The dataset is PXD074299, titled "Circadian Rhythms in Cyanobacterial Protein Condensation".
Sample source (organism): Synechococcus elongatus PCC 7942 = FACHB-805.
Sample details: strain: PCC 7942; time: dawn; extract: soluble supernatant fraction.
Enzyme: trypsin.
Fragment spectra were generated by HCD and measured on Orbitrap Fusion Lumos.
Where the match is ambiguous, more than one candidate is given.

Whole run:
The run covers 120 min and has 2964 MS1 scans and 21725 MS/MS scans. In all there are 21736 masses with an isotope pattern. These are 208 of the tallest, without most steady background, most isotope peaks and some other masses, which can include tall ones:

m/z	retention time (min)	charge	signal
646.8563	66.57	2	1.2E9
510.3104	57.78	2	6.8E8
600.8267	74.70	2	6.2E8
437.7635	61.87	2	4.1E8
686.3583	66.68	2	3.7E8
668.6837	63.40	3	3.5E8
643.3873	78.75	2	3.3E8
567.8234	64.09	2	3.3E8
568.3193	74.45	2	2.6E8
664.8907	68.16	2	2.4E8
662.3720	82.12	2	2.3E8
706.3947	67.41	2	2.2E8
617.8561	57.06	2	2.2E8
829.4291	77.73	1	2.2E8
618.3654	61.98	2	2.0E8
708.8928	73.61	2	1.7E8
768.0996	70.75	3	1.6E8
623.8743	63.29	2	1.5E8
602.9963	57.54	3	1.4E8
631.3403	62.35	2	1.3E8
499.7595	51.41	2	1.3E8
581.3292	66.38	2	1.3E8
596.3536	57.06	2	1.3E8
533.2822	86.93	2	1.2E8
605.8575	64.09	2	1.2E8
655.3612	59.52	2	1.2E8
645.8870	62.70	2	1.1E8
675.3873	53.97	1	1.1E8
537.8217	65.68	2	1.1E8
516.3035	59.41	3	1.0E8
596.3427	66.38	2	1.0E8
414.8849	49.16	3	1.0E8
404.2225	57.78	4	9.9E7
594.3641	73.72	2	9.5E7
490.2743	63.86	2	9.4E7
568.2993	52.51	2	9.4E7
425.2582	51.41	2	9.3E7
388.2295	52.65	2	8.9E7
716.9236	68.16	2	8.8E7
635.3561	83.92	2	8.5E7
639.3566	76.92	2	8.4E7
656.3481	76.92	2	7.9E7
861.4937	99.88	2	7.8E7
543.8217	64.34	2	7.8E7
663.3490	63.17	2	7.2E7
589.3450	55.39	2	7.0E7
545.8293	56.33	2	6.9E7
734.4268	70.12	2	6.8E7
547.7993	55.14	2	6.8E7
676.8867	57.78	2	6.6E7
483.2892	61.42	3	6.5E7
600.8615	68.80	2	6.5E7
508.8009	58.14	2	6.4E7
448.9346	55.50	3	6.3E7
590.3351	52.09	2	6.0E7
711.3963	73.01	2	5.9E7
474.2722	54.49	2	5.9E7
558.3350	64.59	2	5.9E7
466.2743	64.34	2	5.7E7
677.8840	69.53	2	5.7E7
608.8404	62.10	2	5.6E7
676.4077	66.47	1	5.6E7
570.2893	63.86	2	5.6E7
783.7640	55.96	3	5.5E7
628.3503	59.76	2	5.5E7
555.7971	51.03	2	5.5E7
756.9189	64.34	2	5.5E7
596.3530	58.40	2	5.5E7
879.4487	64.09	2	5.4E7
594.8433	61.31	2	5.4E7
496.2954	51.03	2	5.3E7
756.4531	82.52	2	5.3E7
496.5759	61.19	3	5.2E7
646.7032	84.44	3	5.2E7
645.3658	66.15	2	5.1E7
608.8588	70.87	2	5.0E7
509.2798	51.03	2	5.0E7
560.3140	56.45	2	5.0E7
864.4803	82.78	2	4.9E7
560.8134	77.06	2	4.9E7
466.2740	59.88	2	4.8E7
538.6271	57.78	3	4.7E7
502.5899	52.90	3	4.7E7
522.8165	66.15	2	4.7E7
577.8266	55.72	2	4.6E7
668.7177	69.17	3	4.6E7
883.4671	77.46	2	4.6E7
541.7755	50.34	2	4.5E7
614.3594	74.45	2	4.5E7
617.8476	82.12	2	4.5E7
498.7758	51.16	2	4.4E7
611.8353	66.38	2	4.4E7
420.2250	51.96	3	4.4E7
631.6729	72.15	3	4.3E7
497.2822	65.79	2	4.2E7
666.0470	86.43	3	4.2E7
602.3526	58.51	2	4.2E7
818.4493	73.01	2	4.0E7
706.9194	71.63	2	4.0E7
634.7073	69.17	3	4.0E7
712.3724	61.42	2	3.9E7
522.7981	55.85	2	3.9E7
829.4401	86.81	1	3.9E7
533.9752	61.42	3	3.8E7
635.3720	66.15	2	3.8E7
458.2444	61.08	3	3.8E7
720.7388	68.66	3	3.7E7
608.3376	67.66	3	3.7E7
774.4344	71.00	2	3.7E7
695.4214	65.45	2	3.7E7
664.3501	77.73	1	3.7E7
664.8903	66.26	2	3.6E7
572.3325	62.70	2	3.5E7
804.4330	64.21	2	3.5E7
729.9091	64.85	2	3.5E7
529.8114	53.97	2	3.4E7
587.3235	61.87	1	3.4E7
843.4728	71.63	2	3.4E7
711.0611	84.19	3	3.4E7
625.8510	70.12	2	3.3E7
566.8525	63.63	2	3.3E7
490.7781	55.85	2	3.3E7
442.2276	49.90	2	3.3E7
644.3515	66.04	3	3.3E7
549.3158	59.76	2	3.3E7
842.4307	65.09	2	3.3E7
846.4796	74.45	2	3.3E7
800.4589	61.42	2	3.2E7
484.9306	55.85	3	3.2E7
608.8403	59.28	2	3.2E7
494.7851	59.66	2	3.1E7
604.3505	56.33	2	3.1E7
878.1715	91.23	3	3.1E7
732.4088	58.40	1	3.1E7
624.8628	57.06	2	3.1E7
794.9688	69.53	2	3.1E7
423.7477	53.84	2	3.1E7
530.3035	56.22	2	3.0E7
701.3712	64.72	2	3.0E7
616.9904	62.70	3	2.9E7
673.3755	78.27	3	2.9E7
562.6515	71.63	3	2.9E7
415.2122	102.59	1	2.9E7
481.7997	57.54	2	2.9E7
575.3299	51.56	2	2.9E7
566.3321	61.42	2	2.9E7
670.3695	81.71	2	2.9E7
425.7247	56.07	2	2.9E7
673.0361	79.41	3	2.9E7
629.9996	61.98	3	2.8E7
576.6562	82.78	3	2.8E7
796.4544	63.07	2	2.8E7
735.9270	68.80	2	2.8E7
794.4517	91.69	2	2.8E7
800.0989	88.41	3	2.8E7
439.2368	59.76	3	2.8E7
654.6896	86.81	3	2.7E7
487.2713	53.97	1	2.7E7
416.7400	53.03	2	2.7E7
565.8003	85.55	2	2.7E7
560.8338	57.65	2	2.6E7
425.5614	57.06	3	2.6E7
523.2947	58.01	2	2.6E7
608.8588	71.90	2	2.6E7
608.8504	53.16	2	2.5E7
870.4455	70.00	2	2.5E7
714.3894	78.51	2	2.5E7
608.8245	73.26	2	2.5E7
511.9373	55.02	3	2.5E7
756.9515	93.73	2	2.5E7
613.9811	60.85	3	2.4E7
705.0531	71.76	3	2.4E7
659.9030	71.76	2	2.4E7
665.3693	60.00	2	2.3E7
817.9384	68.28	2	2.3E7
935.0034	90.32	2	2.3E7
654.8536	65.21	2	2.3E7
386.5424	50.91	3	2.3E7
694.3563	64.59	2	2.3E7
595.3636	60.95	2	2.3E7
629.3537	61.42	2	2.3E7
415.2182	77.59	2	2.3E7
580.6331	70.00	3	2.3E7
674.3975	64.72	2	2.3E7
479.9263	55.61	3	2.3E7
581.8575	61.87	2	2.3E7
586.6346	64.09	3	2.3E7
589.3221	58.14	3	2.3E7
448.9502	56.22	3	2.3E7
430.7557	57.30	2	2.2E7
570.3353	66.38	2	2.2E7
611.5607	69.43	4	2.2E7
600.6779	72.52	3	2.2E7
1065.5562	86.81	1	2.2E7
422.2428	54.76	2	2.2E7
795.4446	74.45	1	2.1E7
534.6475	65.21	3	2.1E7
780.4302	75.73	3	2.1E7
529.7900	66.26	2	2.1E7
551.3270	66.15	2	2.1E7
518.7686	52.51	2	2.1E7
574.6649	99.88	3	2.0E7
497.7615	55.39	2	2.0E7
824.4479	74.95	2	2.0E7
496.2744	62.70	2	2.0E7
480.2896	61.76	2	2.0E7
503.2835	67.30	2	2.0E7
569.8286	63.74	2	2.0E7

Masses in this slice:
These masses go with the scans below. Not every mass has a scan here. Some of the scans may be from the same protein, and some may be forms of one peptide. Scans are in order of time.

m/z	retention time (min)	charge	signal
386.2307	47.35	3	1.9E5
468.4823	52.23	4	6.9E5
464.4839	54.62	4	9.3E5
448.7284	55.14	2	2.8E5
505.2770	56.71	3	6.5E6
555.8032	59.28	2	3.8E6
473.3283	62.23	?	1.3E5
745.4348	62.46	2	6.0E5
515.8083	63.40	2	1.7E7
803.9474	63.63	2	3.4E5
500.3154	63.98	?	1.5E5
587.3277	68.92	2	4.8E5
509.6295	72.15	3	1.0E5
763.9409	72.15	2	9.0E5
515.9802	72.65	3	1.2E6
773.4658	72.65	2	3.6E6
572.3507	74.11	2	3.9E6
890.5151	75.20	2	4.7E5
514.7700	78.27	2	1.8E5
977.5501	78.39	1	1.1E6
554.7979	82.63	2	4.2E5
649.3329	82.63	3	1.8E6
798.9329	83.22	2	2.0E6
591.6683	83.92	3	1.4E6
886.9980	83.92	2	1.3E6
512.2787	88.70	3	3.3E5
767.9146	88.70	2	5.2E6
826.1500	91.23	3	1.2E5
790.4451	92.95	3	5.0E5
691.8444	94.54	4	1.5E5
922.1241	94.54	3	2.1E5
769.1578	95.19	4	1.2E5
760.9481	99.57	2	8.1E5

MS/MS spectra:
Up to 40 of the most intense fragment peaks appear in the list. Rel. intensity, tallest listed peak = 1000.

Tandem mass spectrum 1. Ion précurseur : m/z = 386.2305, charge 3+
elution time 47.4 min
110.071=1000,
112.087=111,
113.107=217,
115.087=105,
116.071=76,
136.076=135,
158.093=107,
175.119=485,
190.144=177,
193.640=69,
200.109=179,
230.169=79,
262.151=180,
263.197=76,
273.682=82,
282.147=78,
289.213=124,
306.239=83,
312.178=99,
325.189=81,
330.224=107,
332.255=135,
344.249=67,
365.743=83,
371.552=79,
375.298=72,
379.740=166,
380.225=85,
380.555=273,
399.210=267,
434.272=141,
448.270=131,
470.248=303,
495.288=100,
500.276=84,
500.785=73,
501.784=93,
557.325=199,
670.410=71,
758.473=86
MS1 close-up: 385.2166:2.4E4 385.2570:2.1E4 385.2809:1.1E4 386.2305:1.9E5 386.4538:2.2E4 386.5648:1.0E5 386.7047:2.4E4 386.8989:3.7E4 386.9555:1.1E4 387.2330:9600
Putative peptide: [TMT6plex]-RTSLAHSR
Confidence: 99%
Source protein: ATP-dependent Clp protease proteolytic subunit 1 (clpP1, P54415)
Fragment annotation: 175.119 = y_1; 262.151 = y_2; 399.210 = y_3; 200.109 = y_3++; 470.248 = y_4; 193.640 = b_1++; 758.473 = b_5; 379.740 = b_5++; 448.270 = b_6++; 158.093 = y_1-NH3; 557.325 = b_3-NH3; 670.410 = b_4-NH3; 380.225 = prec-H2O+++; 380.555 = prec-NH3+++; 110.071 = immonium H; 112.087 = immonium R-NH3; 230.169 = intact tag

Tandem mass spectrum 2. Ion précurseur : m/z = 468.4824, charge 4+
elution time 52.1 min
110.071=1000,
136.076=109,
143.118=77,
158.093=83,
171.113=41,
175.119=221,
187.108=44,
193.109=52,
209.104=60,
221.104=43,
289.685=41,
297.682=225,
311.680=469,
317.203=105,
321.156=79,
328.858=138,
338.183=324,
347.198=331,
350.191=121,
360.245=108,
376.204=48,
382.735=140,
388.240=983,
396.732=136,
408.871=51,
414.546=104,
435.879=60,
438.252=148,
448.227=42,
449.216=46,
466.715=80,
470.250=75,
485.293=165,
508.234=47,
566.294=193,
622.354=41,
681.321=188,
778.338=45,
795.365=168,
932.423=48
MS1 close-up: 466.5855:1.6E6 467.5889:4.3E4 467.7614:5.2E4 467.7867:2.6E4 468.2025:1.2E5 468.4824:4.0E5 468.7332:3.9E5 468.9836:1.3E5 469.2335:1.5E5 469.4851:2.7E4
Putative peptide: [TMT6plex]-SAPHAVM[Oxidation]HNDVEYR
Confidence: 99%
Source protein: Xaa-Pro aminopeptidase (Synpcc7942_0075, Q31S62)
Fragment annotation: 175.119 = y_1; 338.183 = y_2; 566.294 = y_4; 681.321 = y_5; 795.365 = y_6; 932.423 = y_7; 466.715 = y_7++; 317.203 = b_1; 388.240 = b_2; 485.293 = b_3; 622.354 = b_4; 311.680 = b_4++; 347.198 = b_5++; 396.732 = b_6++; 470.250 = b_7++; 435.879 = b_10+++; 158.093 = y_1-NH3; 321.156 = y_2-NH3; 449.216 = y_3-H2O; 778.338 = y_6-NH3; 360.245 = a_2; 143.118 = int. AV-CO; 171.113 = int. AV; 209.104 = int. HA; 110.071 = immonium H; 136.076 = immonium Y

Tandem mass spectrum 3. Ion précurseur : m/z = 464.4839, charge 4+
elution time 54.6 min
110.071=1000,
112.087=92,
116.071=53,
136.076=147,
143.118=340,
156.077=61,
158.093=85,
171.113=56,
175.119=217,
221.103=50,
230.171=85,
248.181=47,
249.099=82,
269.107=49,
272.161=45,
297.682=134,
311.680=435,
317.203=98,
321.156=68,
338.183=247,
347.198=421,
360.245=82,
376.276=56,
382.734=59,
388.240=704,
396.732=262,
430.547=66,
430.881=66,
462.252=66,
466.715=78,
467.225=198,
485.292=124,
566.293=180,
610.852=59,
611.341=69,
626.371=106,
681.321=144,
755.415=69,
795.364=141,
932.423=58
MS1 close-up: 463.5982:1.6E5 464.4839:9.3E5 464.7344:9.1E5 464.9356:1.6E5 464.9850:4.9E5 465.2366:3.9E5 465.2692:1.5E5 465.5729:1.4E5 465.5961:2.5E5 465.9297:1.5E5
Compared with scan 2, this peptide measures about 15.99 Da lighter. The peaks in common include scan 2's b_6++, y_1, y_2, y_4, y_5, y_6, y_7 and y_7++. Shifted by that mass, divided by the ion's charge: scan 2's b_7++ to 462.252, b_10+++ to 430.547.
Putative peptide: [TMT6plex]-SAPHAVMHNDVEYR
Confidence: 99%
Source protein: Xaa-Pro aminopeptidase (Synpcc7942_0075, Q31S62)
Fragment annotation: 175.119 = y_1; 338.183 = y_2; 467.225 = y_3; 566.293 = y_4; 681.321 = y_5; 795.364 = y_6; 932.423 = y_7; 466.715 = y_7++; 317.203 = b_1; 388.240 = b_2; 485.292 = b_3; 311.680 = b_4++; 347.198 = b_5++; 396.732 = b_6++; 462.252 = b_7++; 430.547 = b_10+++; 158.093 = y_1-NH3; 321.156 = y_2-NH3; 360.245 = a_2; 143.118 = int. AV-CO; 171.113 = int. AV; 269.107 = int. MH; 110.071 = immonium H; 112.087 = immonium R-NH3; 136.076 = immonium Y; 230.171 = intact tag; 430.881 = b_10+++ isotope

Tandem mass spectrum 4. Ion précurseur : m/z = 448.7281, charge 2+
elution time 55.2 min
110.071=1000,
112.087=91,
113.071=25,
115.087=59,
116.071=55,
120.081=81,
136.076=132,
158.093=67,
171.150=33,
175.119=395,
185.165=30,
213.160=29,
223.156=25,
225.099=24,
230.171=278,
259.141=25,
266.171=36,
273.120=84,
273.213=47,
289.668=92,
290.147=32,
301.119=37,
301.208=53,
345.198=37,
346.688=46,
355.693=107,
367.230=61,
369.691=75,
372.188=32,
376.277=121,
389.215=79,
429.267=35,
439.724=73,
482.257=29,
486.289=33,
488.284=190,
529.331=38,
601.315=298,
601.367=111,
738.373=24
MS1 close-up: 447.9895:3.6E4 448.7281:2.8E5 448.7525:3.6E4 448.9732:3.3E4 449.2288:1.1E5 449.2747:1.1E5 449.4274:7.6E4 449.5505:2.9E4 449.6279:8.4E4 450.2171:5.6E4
Putative peptide: unassigned

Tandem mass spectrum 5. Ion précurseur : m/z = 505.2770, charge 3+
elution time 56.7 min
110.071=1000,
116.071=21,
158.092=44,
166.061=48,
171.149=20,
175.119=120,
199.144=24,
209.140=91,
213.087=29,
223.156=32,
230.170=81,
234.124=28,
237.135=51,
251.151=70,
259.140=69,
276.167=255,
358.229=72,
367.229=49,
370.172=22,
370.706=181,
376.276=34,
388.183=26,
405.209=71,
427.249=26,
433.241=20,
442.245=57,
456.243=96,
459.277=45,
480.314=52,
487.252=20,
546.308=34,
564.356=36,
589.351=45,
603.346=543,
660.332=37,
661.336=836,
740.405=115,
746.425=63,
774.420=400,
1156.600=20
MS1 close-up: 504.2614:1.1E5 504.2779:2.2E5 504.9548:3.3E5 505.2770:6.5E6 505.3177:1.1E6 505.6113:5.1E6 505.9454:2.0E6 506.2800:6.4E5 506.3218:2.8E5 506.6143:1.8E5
Putative peptide: [TMT6plex]-QTSDLHVVETR
Confidence: 99%
Source protein: Phospho-2-dehydro-3-deoxyheptonate aldolase (SEB0024, Q935X2)
Fragment annotation: 175.119 = y_1; 276.167 = y_2; 405.209 = y_3; 603.346 = y_5; 740.405 = y_6; 370.706 = y_6++; 427.249 = y_7++; 1156.600 = y_10; 358.229 = b_1; 459.277 = b_2; 546.308 = b_3; 661.336 = b_4; 774.420 = b_5; 456.243 = b_6++; 158.092 = y_1-NH3; 259.140 = y_2-NH3; 388.183 = y_3-NH3; 487.252 = y_4-NH3; 442.245 = b_2-NH3; 746.425 = a_5; 171.149 = int. VV-CO; 199.144 = int. VV; 209.140 = int. HV-CO; 223.156 = int. LH-CO; 237.135 = int. HV; 251.151 = int. LH; 110.071 = immonium H; 230.170 = intact tag

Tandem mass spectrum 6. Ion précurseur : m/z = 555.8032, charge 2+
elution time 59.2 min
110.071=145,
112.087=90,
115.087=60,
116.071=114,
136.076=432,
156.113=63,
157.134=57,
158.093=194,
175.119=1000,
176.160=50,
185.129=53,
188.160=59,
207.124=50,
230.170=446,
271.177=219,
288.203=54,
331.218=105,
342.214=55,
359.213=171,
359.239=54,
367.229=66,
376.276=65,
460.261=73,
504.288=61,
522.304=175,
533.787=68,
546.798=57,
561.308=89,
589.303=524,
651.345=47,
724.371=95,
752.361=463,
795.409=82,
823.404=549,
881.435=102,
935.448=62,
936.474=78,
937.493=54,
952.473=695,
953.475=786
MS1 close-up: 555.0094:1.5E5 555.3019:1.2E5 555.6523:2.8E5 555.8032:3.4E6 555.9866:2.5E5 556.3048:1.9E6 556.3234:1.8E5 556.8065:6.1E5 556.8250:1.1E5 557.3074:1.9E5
Putative peptide: [TMT6plex]-ETEYALR
Confidence: 99%
Source protein: Zinc metalloprotease (Synpcc7942_0448, Q31R39)
Fragment annotation: 175.119 = y_1; 288.203 = y_2; 359.239 = y_3; 522.304 = y_4; 651.345 = y_5; 359.213 = b_1; 460.261 = b_2; 589.303 = b_3; 752.361 = b_4; 823.404 = b_5; 158.093 = y_1-NH3; 271.177 = y_2-NH3; 342.214 = y_3-NH3; 504.288 = y_4-H2O; 331.218 = a_1; 561.308 = a_3; 724.371 = a_4; 795.409 = a_5; 546.798 = prec-H2O++; 157.134 = int. AL-CO; 185.129 = int. AL; 112.087 = immonium R-NH3; 136.076 = immonium Y; 230.170 = intact tag

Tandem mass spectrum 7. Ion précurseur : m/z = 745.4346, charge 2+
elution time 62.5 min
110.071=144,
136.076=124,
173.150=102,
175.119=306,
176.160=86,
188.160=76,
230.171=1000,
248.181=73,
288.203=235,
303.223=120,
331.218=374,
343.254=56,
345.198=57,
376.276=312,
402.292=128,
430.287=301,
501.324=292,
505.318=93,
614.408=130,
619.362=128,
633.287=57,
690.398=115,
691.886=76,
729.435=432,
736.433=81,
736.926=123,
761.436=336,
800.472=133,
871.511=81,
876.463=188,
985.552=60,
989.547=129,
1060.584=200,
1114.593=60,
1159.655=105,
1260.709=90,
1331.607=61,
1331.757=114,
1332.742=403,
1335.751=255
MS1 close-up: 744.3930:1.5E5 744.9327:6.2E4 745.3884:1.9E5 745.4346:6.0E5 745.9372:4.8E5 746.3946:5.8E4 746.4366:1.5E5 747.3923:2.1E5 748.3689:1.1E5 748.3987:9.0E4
Putative peptide: [TMT6plex]-TVALDAANEK[TMT6plex]
Confidence: 99%
Source protein: Diguanylate cyclase with GAF sensor (Synpcc7942_2096, Q31LE3)
Fragment annotation: 376.276 = y_1; 505.318 = y_2; 619.362 = y_3; 690.398 = y_4; 761.436 = y_5; 876.463 = y_6; 989.547 = y_7; 1060.584 = y_8; 1159.655 = y_9; 331.218 = b_1; 430.287 = b_2; 501.324 = b_3; 614.408 = b_4; 729.435 = b_5; 800.472 = b_6; 871.511 = b_7; 985.552 = b_8; 1114.593 = b_9; 303.223 = a_1; 402.292 = a_2; 736.433 = prec-H2O++; 736.926 = prec-NH3++; 230.171 = intact tag

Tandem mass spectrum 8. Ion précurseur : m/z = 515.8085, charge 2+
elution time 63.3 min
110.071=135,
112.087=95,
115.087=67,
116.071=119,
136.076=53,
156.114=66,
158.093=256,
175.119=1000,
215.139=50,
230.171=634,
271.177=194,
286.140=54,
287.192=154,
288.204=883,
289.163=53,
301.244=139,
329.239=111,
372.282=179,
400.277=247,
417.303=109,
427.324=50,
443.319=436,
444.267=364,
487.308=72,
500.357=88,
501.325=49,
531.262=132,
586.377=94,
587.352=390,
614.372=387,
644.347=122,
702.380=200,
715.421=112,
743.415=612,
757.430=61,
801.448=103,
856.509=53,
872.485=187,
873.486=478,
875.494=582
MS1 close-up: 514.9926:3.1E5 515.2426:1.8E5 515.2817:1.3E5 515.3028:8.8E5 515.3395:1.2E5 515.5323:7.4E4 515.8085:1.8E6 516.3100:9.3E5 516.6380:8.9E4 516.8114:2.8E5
Putative peptide: [TMT6plex]-VDAVELR
Confidence: 99%
Source protein: Phosphate import ATP-binding protein PstB (pstB, Q31KE8)
Fragment annotation: 175.119 = y_1; 288.204 = y_2; 587.352 = y_5; 702.380 = y_6; 329.239 = b_1; 444.267 = b_2; 614.372 = b_4; 743.415 = b_5; 158.093 = y_1-NH3; 271.177 = y_2-NH3; 301.244 = a_1; 487.308 = a_3; 586.377 = a_4; 715.421 = a_5; 286.140 = int. DAV; 112.087 = immonium R-NH3; 230.171 = intact tag

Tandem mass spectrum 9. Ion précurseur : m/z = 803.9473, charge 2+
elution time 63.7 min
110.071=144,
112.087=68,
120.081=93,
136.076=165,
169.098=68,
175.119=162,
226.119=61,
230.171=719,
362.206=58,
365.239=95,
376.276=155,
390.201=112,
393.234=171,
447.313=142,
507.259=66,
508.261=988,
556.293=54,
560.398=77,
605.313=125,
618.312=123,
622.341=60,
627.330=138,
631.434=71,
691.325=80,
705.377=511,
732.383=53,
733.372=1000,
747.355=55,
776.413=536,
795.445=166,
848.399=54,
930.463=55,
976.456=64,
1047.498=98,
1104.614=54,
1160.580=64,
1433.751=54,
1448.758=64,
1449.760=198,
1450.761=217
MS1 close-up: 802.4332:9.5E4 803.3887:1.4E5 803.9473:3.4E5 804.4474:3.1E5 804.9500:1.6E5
Putative peptide: [TMT6plex]-C[Carbamidomethyl]LDETQAIAK[TMT6plex]
Confidence: 99%
Source protein: Thioredoxin domain-containing protein (Synpcc7942_1730, Q31MF9)
Fragment annotation: 376.276 = y_1; 447.313 = y_2; 560.398 = y_3; 631.434 = y_4; 1104.614 = y_8; 390.201 = b_1; 618.312 = b_3; 747.355 = b_4; 848.399 = b_5; 976.456 = b_6; 1047.498 = b_7; 1160.580 = b_8; 362.206 = a_1; 230.171 = intact tag

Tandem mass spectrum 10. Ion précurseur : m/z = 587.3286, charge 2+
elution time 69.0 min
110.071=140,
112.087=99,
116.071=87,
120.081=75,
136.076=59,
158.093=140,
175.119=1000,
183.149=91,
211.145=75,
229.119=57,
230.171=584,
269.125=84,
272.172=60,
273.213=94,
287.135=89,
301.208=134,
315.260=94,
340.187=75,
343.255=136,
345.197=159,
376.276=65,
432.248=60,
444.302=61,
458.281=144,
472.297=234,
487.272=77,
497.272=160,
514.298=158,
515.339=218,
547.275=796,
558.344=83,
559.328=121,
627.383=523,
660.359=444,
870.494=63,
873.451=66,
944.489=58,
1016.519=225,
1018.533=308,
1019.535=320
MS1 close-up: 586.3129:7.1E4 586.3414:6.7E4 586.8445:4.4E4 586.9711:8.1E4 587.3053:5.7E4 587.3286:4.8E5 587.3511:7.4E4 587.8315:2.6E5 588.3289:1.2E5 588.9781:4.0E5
Putative peptide: [TMT6plex]-AMDIPLER
Confidence: 99%
Source protein: Uncharacterized protein (Synpcc7942_1951, Q54772)
Fragment annotation: 175.119 = y_1; 514.298 = y_4; 627.383 = y_5; 873.451 = y_7; 301.208 = b_1; 432.248 = b_2; 547.275 = b_3; 660.359 = b_4; 870.494 = b_6; 158.093 = y_1-NH3; 287.135 = y_2-NH3; 497.272 = y_4-NH3; 273.213 = a_1; 183.149 = int. IP-CO; 211.145 = int. IP; 229.119 = int. DI; 340.187 = int. PLE; 112.087 = immonium R-NH3; 230.171 = intact tag

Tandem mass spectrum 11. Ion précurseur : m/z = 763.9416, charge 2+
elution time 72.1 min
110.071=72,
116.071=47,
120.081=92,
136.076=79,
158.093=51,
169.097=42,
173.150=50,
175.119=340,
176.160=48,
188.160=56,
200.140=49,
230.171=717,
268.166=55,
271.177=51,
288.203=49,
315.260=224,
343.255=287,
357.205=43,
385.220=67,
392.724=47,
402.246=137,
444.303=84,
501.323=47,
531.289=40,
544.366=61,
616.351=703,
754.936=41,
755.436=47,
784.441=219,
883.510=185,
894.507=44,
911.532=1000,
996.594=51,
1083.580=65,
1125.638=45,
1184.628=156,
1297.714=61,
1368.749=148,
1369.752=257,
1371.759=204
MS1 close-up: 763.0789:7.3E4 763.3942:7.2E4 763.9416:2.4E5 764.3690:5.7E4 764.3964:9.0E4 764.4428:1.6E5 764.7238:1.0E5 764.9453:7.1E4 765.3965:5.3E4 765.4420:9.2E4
Putative peptide: [TMT6plex]-LTGDPAVIENIR
Confidence: 99%
Source protein: ABC transport system substrate-binding protein (Synpcc7942_0351, Q31RD6)
Fragment annotation: 175.119 = y_1; 288.203 = y_2; 402.246 = y_3; 531.289 = y_4; 911.532 = y_8; 1083.580 = y_10; 1184.628 = y_11; 343.255 = b_1; 444.303 = b_2; 501.323 = b_3; 616.351 = b_4; 784.441 = b_6; 883.510 = b_7; 996.594 = b_8; 1125.638 = b_9; 158.093 = y_1-NH3; 271.177 = y_2-NH3; 385.220 = y_3-NH3; 894.507 = y_8-NH3; 315.260 = a_1; 754.936 = prec-H2O++; 169.097 = int. PA; 268.166 = int. PAV; 230.171 = intact tag; 755.436 = prec-H2O++ isotope

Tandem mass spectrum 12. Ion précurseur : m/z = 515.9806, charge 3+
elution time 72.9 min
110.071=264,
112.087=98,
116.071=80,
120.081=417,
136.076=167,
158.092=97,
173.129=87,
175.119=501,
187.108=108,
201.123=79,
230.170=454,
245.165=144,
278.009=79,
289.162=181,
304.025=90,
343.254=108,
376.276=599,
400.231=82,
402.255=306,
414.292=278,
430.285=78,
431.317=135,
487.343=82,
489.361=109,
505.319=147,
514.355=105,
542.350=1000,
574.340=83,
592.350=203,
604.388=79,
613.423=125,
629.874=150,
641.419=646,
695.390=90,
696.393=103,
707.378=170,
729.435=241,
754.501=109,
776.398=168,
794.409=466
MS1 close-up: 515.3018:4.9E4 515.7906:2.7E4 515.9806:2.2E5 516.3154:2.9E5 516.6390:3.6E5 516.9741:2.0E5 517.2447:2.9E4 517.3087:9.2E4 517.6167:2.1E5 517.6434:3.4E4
Putative peptide: [TMT6plex]-TAIVDVNDLK[TMT6plex]
Confidence: 99%
Source protein: F420-0:Gamma-glutamyl ligase (Synpcc7942_2400, Q31KI9)
Fragment annotation: 376.276 = y_1; 489.361 = y_2; 604.388 = y_3; 402.255 = b_2; 729.435 = b_5; 487.343 = a_3; 230.170 = intact tag
Probably mixed in: [TMT6plex]-IAQVLSDSEK[TMT6plex]/3 at m/z 516.64, with 414.292 = b_2; 505.319 = y_2; 542.350 = b_3; 592.350 = y_3; 641.419 = b_4; 707.378 = y_4; 754.501 = b_5; 794.409 = y_5

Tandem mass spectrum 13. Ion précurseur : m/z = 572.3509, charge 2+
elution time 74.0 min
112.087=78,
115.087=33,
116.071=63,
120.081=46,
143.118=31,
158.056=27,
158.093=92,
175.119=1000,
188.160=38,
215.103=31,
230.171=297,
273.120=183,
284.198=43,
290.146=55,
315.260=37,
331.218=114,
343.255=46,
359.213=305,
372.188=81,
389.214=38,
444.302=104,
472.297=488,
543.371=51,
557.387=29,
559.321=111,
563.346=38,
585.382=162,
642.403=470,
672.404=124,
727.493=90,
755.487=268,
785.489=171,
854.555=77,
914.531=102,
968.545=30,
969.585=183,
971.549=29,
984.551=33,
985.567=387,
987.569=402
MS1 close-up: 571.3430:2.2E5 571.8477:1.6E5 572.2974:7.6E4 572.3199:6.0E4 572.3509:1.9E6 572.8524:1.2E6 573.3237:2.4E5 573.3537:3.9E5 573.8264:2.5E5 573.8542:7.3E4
Putative peptide: [TMT6plex]-EILGIVDR
Confidence: 99%
Source protein: FHA domain containing protein (Synpcc7942_2050, Q31LI9)
Fragment annotation: 175.119 = y_1; 290.146 = y_2; 389.214 = y_3; 559.321 = y_5; 672.404 = y_6; 785.489 = y_7; 359.213 = b_1; 472.297 = b_2; 585.382 = b_3; 642.403 = b_4; 755.487 = b_5; 854.555 = b_6; 969.585 = b_7; 158.093 = y_1-NH3; 273.120 = y_2-NH3; 372.188 = y_3-NH3; 331.218 = a_1; 444.302 = a_2; 557.387 = a_3; 727.493 = a_5; 563.346 = prec-H2O++; 215.103 = int. VD; 284.198 = int. ILG; 112.087 = immonium R-NH3; 230.171 = intact tag

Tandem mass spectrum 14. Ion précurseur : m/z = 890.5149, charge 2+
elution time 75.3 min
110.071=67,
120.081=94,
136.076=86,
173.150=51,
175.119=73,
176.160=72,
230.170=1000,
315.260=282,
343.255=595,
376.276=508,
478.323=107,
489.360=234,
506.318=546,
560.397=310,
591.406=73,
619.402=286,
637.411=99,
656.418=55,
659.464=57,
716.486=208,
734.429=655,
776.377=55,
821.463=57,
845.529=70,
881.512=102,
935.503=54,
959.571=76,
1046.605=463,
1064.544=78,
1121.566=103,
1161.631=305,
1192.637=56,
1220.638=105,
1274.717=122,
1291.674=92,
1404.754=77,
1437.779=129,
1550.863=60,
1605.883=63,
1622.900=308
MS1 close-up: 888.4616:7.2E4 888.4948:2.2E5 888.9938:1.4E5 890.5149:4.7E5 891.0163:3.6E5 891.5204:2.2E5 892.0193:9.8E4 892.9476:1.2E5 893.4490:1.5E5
Putative peptide: [TMT6plex]-LYLN[Deamidated]SNEGVAIK[TMT6plex]
Confidence: 99%
Source protein: DUF2971 domain-containing protein (Synpcc7942_0761, Q31Q76)
Fragment annotation: 376.276 = y_1; 489.360 = y_2; 560.397 = y_3; 659.464 = y_4; 716.486 = y_5; 845.529 = y_6; 959.571 = y_7; 1046.605 = y_8; 1161.631 = y_9; 1274.717 = y_10; 1437.779 = y_11; 343.255 = b_1; 506.318 = b_2; 619.402 = b_3; 734.429 = b_4; 821.463 = b_5; 935.503 = b_6; 1064.544 = b_7; 1121.566 = b_8; 1220.638 = b_9; 1291.674 = b_10; 1404.754 = b_11; 315.260 = a_1; 478.323 = a_2; 591.406 = a_3; 1192.637 = a_9; 881.512 = prec-H2O++; 136.076 = immonium Y; 230.170 = intact tag

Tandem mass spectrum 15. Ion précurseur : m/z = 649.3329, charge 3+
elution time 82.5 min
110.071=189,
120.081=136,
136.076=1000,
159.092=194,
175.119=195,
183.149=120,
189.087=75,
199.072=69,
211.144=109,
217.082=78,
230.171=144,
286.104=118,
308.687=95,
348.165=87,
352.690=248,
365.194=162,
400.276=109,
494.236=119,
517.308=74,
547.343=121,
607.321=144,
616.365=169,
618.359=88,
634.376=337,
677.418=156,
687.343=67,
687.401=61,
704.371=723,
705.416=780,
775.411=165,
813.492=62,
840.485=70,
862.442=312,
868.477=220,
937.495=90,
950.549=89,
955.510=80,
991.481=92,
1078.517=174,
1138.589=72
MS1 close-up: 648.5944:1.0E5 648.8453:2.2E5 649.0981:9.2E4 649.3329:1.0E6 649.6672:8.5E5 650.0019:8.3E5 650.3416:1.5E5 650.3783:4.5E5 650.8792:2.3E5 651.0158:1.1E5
Putative peptide: no confident match

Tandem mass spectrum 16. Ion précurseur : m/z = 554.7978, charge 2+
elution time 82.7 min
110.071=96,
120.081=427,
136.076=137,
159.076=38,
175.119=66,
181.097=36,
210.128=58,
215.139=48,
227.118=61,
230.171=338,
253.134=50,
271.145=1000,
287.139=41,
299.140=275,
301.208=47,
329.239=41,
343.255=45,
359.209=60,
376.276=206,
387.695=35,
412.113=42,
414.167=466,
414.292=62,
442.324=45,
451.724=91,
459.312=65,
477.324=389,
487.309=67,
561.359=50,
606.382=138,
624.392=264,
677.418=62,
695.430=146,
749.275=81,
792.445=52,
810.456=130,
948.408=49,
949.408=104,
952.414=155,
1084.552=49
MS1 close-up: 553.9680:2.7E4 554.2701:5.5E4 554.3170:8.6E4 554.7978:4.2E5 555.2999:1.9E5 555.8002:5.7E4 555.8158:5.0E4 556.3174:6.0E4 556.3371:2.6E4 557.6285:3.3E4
Putative peptide: not identified

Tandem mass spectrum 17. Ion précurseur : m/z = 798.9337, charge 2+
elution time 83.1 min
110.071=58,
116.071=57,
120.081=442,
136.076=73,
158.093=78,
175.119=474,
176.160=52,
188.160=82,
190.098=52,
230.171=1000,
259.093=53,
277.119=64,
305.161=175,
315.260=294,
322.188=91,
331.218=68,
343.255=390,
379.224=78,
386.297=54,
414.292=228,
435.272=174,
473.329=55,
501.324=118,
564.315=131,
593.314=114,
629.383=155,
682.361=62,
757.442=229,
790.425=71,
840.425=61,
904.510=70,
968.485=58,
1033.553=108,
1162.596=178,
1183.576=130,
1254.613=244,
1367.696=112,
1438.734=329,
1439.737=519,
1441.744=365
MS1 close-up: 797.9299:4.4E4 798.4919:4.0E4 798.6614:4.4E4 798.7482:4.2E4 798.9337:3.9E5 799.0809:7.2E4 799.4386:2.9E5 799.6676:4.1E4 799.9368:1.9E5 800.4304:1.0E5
Putative peptide: [TMT6plex]-LASQQFEEIFR
Confidence: 99%
Source protein: Zinc metalloprotease (Synpcc7942_0448, Q31R39)
Fragment annotation: 175.119 = y_1; 322.188 = y_2; 435.272 = y_3; 564.315 = y_4; 840.425 = y_6; 968.485 = y_7; 1183.576 = y_9; 1254.613 = y_10; 343.255 = b_1; 414.292 = b_2; 501.324 = b_3; 629.383 = b_4; 757.442 = b_5; 904.510 = b_6; 1033.553 = b_7; 1162.596 = b_8; 158.093 = y_1-NH3; 305.161 = y_2-NH3; 315.260 = a_1; 386.297 = a_2; 473.329 = a_3; 790.425 = prec-NH3++; 259.093 = int. EE; 277.119 = int. FE; 120.081 = immonium F; 230.171 = intact tag

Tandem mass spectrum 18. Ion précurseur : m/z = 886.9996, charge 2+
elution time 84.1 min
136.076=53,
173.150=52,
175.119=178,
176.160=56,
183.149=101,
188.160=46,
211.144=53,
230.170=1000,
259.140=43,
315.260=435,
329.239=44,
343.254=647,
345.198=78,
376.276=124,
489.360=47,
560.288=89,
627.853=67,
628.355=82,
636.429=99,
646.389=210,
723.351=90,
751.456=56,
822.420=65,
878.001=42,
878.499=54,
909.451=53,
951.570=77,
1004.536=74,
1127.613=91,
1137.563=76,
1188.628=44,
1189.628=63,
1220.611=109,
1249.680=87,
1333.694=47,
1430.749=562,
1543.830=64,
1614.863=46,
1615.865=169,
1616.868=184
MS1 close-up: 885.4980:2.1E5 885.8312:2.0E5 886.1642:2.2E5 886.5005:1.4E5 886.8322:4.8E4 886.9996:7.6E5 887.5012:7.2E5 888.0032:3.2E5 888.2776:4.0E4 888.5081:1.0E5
Putative peptide: [TMT6plex]-LPLSETAADLVASTR
Confidence: 90%
Source protein: Phospho-2-dehydro-3-deoxyheptonate aldolase (SEB0024, Q935X2)
Fragment annotation: 175.119 = y_1; 646.389 = y_6; 1004.536 = y_10; 1220.611 = y_12; 1333.694 = y_13; 1430.749 = y_14; 343.254 = b_1; 1127.613 = b_9; 259.140 = y_2-NH3; 751.456 = b_5-H2O; 315.260 = a_1; 878.001 = prec-H2O++; 183.149 = int. PL-CO; 211.144 = int. PL; 230.170 = intact tag; 878.499 = prec-H2O++ isotope

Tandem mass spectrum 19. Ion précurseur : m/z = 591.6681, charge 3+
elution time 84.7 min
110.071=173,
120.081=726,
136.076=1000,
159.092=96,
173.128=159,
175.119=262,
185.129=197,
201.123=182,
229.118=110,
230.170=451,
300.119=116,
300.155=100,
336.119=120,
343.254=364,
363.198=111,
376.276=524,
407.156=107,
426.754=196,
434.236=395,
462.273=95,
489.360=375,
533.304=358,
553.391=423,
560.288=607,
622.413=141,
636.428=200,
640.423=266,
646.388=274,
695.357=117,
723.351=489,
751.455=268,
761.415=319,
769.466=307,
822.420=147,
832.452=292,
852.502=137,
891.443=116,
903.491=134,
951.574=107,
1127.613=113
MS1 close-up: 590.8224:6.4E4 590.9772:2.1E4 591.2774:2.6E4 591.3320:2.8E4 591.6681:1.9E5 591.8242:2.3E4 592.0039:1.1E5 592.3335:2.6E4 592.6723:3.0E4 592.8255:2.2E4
Same neutral mass as scan 18, in a different charge state. Shared peaks include that scan's b_1, b_9, y_1 and y_6.
Putative peptide: [TMT6plex]-LPLSETAADLVASTR
Confidence: 99%
Source protein: Phospho-2-dehydro-3-deoxyheptonate aldolase (SEB0024, Q935X2)
Fragment annotation: 175.119 = y_1; 363.198 = y_3; 434.236 = y_4; 533.304 = y_5; 646.388 = y_6; 761.415 = y_7; 832.452 = y_8; 903.491 = y_9; 343.254 = b_1; 553.391 = b_3; 640.423 = b_4; 769.466 = b_5; 1127.613 = b_9; 622.413 = b_4-H2O; 751.455 = b_5-H2O; 852.502 = b_6-H2O; 300.155 = int. ADL; 230.170 = intact tag

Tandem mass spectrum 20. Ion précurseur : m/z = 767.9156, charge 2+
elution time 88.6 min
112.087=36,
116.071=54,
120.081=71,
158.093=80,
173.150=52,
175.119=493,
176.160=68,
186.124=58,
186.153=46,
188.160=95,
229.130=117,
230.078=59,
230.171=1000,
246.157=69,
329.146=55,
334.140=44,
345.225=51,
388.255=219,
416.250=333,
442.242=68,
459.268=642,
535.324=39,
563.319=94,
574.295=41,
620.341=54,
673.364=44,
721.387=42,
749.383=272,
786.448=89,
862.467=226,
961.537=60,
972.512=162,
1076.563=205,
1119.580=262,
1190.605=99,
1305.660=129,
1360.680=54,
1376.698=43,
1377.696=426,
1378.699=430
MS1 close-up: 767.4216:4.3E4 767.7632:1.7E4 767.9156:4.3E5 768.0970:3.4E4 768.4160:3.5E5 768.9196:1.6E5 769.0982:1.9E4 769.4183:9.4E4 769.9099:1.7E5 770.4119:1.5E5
Putative peptide: [TMT6plex]-WFGELVDNVAR
Confidence: 99%
Source protein: DUF2971 domain-containing protein (Synpcc7942_0761, Q31Q76)
Fragment annotation: 175.119 = y_1; 246.157 = y_2; 345.225 = y_3; 459.268 = y_4; 574.295 = y_5; 673.364 = y_6; 786.448 = y_7; 972.512 = y_9; 1119.580 = y_10; 416.250 = b_1; 563.319 = b_2; 620.341 = b_3; 749.383 = b_4; 862.467 = b_5; 961.537 = b_6; 1076.563 = b_7; 1190.605 = b_8; 158.093 = y_1-NH3; 229.130 = y_2-NH3; 442.242 = y_4-NH3; 388.255 = a_1; 535.324 = a_2; 721.387 = a_4; 230.078 = int. DN; 329.146 = int. VDN; 334.140 = int. FGE; 112.087 = immonium R-NH3; 120.081 = immonium F; 230.171 = intact tag

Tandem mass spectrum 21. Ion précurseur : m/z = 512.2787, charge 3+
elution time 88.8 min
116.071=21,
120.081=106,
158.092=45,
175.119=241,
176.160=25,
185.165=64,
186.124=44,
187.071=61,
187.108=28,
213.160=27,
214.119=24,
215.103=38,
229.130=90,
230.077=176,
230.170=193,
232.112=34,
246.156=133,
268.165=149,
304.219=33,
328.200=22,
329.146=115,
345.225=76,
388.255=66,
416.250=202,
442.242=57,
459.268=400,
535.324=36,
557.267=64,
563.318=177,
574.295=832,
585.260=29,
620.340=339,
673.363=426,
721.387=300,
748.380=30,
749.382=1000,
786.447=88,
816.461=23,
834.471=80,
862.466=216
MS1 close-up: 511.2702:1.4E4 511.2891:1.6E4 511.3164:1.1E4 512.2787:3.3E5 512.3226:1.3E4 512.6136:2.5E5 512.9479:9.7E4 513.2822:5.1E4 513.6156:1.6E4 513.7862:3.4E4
Same neutral mass as scan 20, in a different charge state and at about the same time. Shared peaks include scan 20's b_5, y_1, y_2, y_3, y_4, y_5, y_6 and y_7.
Putative peptide: [TMT6plex]-WFGELVDNVAR
Confidence: 99%
Source protein: DUF2971 domain-containing protein (Synpcc7942_0761, Q31Q76)
Fragment annotation: 175.119 = y_1; 246.156 = y_2; 345.225 = y_3; 459.268 = y_4; 574.295 = y_5; 673.363 = y_6; 786.447 = y_7; 416.250 = b_1; 563.318 = b_2; 620.340 = b_3; 749.382 = b_4; 862.466 = b_5; 158.092 = y_1-NH3; 229.130 = y_2-NH3; 328.200 = y_3-NH3; 442.242 = y_4-NH3; 557.267 = y_5-NH3; 388.255 = a_1; 535.324 = a_2; 721.387 = a_4; 834.471 = a_5; 185.165 = int. LV-CO; 186.124 = int. NV-CO; 187.071 = int. GE; 187.108 = int. VD-CO; 213.160 = int. LV; 214.119 = int. NV; 215.103 = int. VD; 230.077 = int. DN; 329.146 = int. VDN; 120.081 = immonium F; 230.170 = intact tag

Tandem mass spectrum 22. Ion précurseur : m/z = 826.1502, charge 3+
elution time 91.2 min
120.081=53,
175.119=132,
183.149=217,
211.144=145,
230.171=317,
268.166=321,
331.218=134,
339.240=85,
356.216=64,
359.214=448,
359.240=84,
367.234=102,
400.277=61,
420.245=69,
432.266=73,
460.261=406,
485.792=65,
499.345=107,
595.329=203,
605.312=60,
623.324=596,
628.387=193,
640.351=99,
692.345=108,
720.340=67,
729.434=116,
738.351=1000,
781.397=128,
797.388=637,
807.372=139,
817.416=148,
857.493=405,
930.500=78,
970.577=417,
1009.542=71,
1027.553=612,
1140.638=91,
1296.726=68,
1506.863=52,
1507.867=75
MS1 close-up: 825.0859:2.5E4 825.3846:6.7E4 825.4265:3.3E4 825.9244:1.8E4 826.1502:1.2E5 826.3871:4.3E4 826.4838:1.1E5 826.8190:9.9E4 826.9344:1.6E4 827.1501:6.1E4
Putative peptide: [TMT6plex]-GLVETQLPLGVLPLGTANDLAR
Confidence: 99%
Source protein: DAGKc domain-containing protein (Synpcc7942_2179, Q31L60)
Fragment annotation: 175.119 = y_1; 359.240 = y_3; 817.416 = y_8; 930.500 = y_9; 1027.553 = y_10; 1140.638 = y_11; 1296.726 = y_13; 1506.863 = y_15; 400.277 = b_2; 499.345 = b_3; 628.387 = b_4; 729.434 = b_5; 857.493 = b_6; 970.577 = b_7; 1009.542 = y_10-H2O; 640.351 = y_13-NH3++; 268.166 = int. PLG; 367.234 = int. PLGV; 230.171 = intact tag; 1507.867 = y_15 isotope

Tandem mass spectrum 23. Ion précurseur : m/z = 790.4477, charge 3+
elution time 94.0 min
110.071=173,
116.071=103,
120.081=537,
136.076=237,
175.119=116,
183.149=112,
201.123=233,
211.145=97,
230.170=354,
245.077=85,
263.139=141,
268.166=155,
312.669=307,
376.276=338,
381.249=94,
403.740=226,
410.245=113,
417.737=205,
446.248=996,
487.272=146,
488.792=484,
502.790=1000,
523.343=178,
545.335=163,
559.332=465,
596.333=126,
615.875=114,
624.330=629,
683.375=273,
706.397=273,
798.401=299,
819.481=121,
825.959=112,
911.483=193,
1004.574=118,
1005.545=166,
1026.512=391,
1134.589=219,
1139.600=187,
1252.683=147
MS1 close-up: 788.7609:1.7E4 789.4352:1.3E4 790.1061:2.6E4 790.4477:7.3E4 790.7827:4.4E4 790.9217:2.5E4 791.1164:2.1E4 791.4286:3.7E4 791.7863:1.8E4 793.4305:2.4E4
Putative peptide: [TMT6plex]-EQHPLGLILIDIDC[Carbamidomethyl]FK[TMT6plex]
Confidence: 99%
Source protein: Diguanylate cyclase with GAF sensor (Synpcc7942_2096, Q31LE3)
Fragment annotation: 376.276 = y_1; 523.343 = y_2; 683.375 = y_3; 798.401 = y_4; 911.483 = y_5; 1026.512 = y_6; 1139.600 = y_7; 1252.683 = y_8; 487.272 = b_2; 624.330 = b_3; 312.669 = b_3++; 417.737 = b_5++; 446.248 = b_6++; 1004.574 = b_7; 502.790 = b_7++; 559.332 = b_8++; 615.875 = b_9++; 596.333 = a_3; 183.149 = int. PL-CO; 211.145 = int. PL; 268.166 = int. PLG; 381.249 = int. PLGL; 110.071 = immonium H; 120.081 = immonium F; 230.170 = intact tag

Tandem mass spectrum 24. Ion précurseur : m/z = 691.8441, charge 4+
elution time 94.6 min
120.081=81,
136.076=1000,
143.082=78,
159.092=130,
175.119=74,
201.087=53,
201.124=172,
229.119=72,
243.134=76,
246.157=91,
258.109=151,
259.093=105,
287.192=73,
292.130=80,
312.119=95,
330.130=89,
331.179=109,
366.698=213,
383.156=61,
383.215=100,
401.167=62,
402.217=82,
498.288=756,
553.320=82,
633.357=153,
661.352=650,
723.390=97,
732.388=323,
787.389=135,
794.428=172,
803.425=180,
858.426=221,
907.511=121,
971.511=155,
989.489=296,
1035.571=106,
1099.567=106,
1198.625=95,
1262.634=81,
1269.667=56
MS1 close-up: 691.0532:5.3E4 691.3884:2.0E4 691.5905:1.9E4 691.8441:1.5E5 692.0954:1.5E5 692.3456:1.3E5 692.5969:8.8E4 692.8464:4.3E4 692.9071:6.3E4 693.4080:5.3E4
Putative peptide: [TMT6plex]-GPNYAAADIEEAAYQLASM[Oxidation]GLHAR
Confidence: 99%
Source protein: Phospho-2-dehydro-3-deoxyheptonate aldolase (SEB0024, Q935X2)
Fragment annotation: 175.119 = y_1; 246.157 = y_2; 383.215 = y_3; 553.320 = y_5; 787.389 = y_7; 858.426 = y_8; 971.511 = y_9; 1099.567 = y_10; 1262.634 = y_11; 287.192 = b_1; 498.288 = b_3; 661.352 = b_4; 732.388 = b_5; 803.425 = b_6; 989.489 = b_8; 723.390 = y_7-CH4SO; 794.428 = y_8-CH4SO; 907.511 = y_9-CH4SO; 1035.571 = y_10-CH4SO; 1198.625 = y_11-CH4SO; 1269.667 = y_12-CH4SO; 633.357 = a_4; 143.082 = int. AA; 201.087 = int. EA; 201.124 = int. DI-CO; 229.119 = int. DI; 243.134 = int. IE; 258.109 = int. AAD; 259.093 = int. EE; 292.130 = int. YQ; 312.119 = int. EEA-H2O; 330.130 = int. EEA; 401.167 = int. EEAA; 136.076 = immonium Y

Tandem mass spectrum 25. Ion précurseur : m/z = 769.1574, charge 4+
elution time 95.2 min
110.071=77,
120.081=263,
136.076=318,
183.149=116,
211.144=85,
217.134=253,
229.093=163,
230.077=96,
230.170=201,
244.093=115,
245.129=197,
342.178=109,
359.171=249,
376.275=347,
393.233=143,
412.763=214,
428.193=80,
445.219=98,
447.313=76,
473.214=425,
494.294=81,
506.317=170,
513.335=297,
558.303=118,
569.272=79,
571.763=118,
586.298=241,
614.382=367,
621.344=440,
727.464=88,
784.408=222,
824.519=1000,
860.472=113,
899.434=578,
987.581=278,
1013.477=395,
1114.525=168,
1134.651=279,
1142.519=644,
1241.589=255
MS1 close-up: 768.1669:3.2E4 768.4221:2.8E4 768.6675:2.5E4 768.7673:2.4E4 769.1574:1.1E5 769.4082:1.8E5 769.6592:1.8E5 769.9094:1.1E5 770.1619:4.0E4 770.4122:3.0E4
Putative peptide: [TMT6plex]-YIDYDNEVIPFNNIFYPITHK[TMT6plex]
Confidence: 99%
Source protein: DUF2971 domain-containing protein (Synpcc7942_0761, Q31Q76)
Fragment annotation: 376.275 = y_1; 513.335 = y_2; 614.382 = y_3; 727.464 = y_4; 824.519 = y_5; 412.763 = y_5++; 987.581 = y_6; 494.294 = y_6++; 1134.651 = y_7; 860.472 = y_12++; 393.233 = b_1; 506.317 = b_2; 621.344 = b_3; 784.408 = b_4; 899.434 = b_5; 1013.477 = b_6; 1142.519 = b_7; 1241.589 = b_8; 1114.525 = a_7; 183.149 = int. IP-CO; 211.144 = int. IP; 217.134 = int. PF-CO; 229.093 = int. NN; 230.077 = int. DN; 244.093 = int. NE; 245.129 = int. PF; 342.178 = int. NNI; 359.171 = int. PFN; 473.214 = int. PFNN; 586.298 = int. PFNNI; 110.071 = immonium H; 120.081 = immonium F; 136.076 = immonium Y; 230.170 = intact tag

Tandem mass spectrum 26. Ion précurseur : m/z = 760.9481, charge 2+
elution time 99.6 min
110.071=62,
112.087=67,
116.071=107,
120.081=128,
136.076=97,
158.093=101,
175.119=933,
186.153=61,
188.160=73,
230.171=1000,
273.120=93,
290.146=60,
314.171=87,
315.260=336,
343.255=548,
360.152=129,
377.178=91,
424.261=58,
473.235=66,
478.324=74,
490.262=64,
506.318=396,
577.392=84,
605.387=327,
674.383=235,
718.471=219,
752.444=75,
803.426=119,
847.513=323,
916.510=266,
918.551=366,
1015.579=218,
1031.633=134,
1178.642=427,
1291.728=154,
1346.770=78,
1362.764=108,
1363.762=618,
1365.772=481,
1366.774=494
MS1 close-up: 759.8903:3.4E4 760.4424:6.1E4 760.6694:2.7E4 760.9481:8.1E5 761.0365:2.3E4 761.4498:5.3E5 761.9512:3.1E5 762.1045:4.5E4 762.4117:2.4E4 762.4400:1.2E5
Putative peptide: [TMT6plex]-LYVLEAILSDR
Confidence: 99%
Source protein: Malonyl CoA-acyl carrier protein transacylase (Synpcc7942_1456, Q31N83)
Fragment annotation: 175.119 = y_1; 290.146 = y_2; 377.178 = y_3; 490.262 = y_4; 674.383 = y_6; 803.426 = y_7; 916.510 = y_8; 1015.579 = y_9; 1178.642 = y_10; 343.255 = b_1; 506.318 = b_2; 605.387 = b_3; 718.471 = b_4; 847.513 = b_5; 918.551 = b_6; 1031.633 = b_7; 1346.770 = b_10; 158.093 = y_1-NH3; 273.120 = y_2-NH3; 360.152 = y_3-NH3; 473.235 = y_4-NH3; 315.260 = a_1; 478.324 = a_2; 577.392 = a_3; 314.171 = int. LEA; 112.087 = immonium R-NH3; 136.076 = immonium Y; 230.171 = intact tag

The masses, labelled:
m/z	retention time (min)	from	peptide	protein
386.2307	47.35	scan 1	[TMT6plex]-RTSLAHSR	clpP1
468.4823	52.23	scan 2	[TMT6plex]-SAPHAVM[Oxidation]HNDVEYR	Xaa-Pro aminopeptidase (Q31S62)
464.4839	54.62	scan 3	[TMT6plex]-SAPHAVMHNDVEYR	Xaa-Pro aminopeptidase (Q31S62)
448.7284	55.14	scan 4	unassigned	-
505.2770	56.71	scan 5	[TMT6plex]-QTSDLHVVETR	Phospho-2-dehydro-3-deoxyheptonate aldolase (Q935X2)
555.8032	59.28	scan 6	[TMT6plex]-ETEYALR	Zinc metalloprotease (Q31R39)
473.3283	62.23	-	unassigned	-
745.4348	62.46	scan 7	[TMT6plex]-TVALDAANEK[TMT6plex]	Diguanylate cyclase with GAF sensor (Q31LE3)
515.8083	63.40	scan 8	[TMT6plex]-VDAVELR	pstB
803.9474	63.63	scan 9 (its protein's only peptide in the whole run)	[TMT6plex]-C[Carbamidomethyl]LDETQAIAK[TMT6plex]	Thioredoxin domain-containing protein (Q31MF9) (rests on one peptide)
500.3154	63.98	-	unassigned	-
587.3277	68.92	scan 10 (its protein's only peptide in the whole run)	[TMT6plex]-AMDIPLER	Uncharacterized protein (Q54772) (rests on one peptide)
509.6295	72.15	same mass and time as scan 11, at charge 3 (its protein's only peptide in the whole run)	[TMT6plex]-LTGDPAVIENIR	ABC transport system substrate-binding protein (Q31RD6) (rests on one peptide)
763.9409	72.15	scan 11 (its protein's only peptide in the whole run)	[TMT6plex]-LTGDPAVIENIR	ABC transport system substrate-binding protein (Q31RD6) (rests on one peptide)
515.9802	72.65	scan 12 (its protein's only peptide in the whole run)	[TMT6plex]-TAIVDVNDLK[TMT6plex]	F420-0:Gamma-glutamyl ligase (Q31KI9) (rests on one peptide)
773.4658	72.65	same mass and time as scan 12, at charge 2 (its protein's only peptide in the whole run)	[TMT6plex]-TAIVDVNDLK[TMT6plex]	F420-0:Gamma-glutamyl ligase (Q31KI9) (rests on one peptide)
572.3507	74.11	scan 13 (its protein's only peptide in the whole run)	[TMT6plex]-EILGIVDR	FHA domain containing protein (Q31LI9) (rests on one peptide)
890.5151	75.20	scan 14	[TMT6plex]-LYLN[Deamidated]SNEGVAIK[TMT6plex]	DUF2971 domain-containing protein (Q31Q76)
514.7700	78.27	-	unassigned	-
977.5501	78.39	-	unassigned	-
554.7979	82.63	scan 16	unassigned	-
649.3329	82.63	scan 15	unassigned	-
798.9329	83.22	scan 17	[TMT6plex]-LASQQFEEIFR	Zinc metalloprotease (Q31R39)
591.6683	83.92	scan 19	[TMT6plex]-LPLSETAADLVASTR	Phospho-2-dehydro-3-deoxyheptonate aldolase (Q935X2)
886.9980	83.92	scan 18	[TMT6plex]-LPLSETAADLVASTR	Phospho-2-dehydro-3-deoxyheptonate aldolase (Q935X2)
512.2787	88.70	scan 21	[TMT6plex]-WFGELVDNVAR	DUF2971 domain-containing protein (Q31Q76)
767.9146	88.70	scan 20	[TMT6plex]-WFGELVDNVAR	DUF2971 domain-containing protein (Q31Q76)
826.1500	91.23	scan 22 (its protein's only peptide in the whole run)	[TMT6plex]-GLVETQLPLGVLPLGTANDLAR	DAGKc domain-containing protein (Q31L60) (rests on one peptide)
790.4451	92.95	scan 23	[TMT6plex]-EQHPLGLILIDIDC[Carbamidomethyl]FK[TMT6plex]	Diguanylate cyclase with GAF sensor (Q31LE3)
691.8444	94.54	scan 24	[TMT6plex]-GPNYAAADIEEAAYQLASM[Oxidation]GLHAR	Phospho-2-dehydro-3-deoxyheptonate aldolase (Q935X2)
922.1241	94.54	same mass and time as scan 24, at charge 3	[TMT6plex]-GPNYAAADIEEAAYQLASM[Oxidation]GLHAR	Phospho-2-dehydro-3-deoxyheptonate aldolase (Q935X2)
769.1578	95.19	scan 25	[TMT6plex]-YIDYDNEVIPFNNIFYPITHK[TMT6plex]	DUF2971 domain-containing protein (Q31Q76)
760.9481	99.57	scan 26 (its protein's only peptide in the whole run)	[TMT6plex]-LYVLEAILSDR	Malonyl CoA-acyl carrier protein transacylase (Q31N83) (rests on one peptide)

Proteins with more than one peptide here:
- Scans 5, 18, 19 and 24: 3 peptides of Phospho-2-dehydro-3-deoxyheptonate aldolase (SEB0024, Q935X2). These scans cover residues 3-13, 25-39 and 238-261 of its 354 residues.
- Scans 6 and 17: 2 peptides of Zinc metalloprotease (Synpcc7942_0448, Q31R39). These scans cover residues 50-56 and 233-243 of its 364 residues.
- Scans 7 and 23: 2 peptides of Diguanylate cyclase with GAF sensor (Synpcc7942_2096, Q31LE3). These scans cover residues 284-293 and 519-534 of its 664 residues.
- Scans 14, 20, 21 and 25: 3 peptides of DUF2971 domain-containing protein (Synpcc7942_0761, Q31Q76). These scans cover residues 106-117, 141-161 and 213-223 of its 242 residues.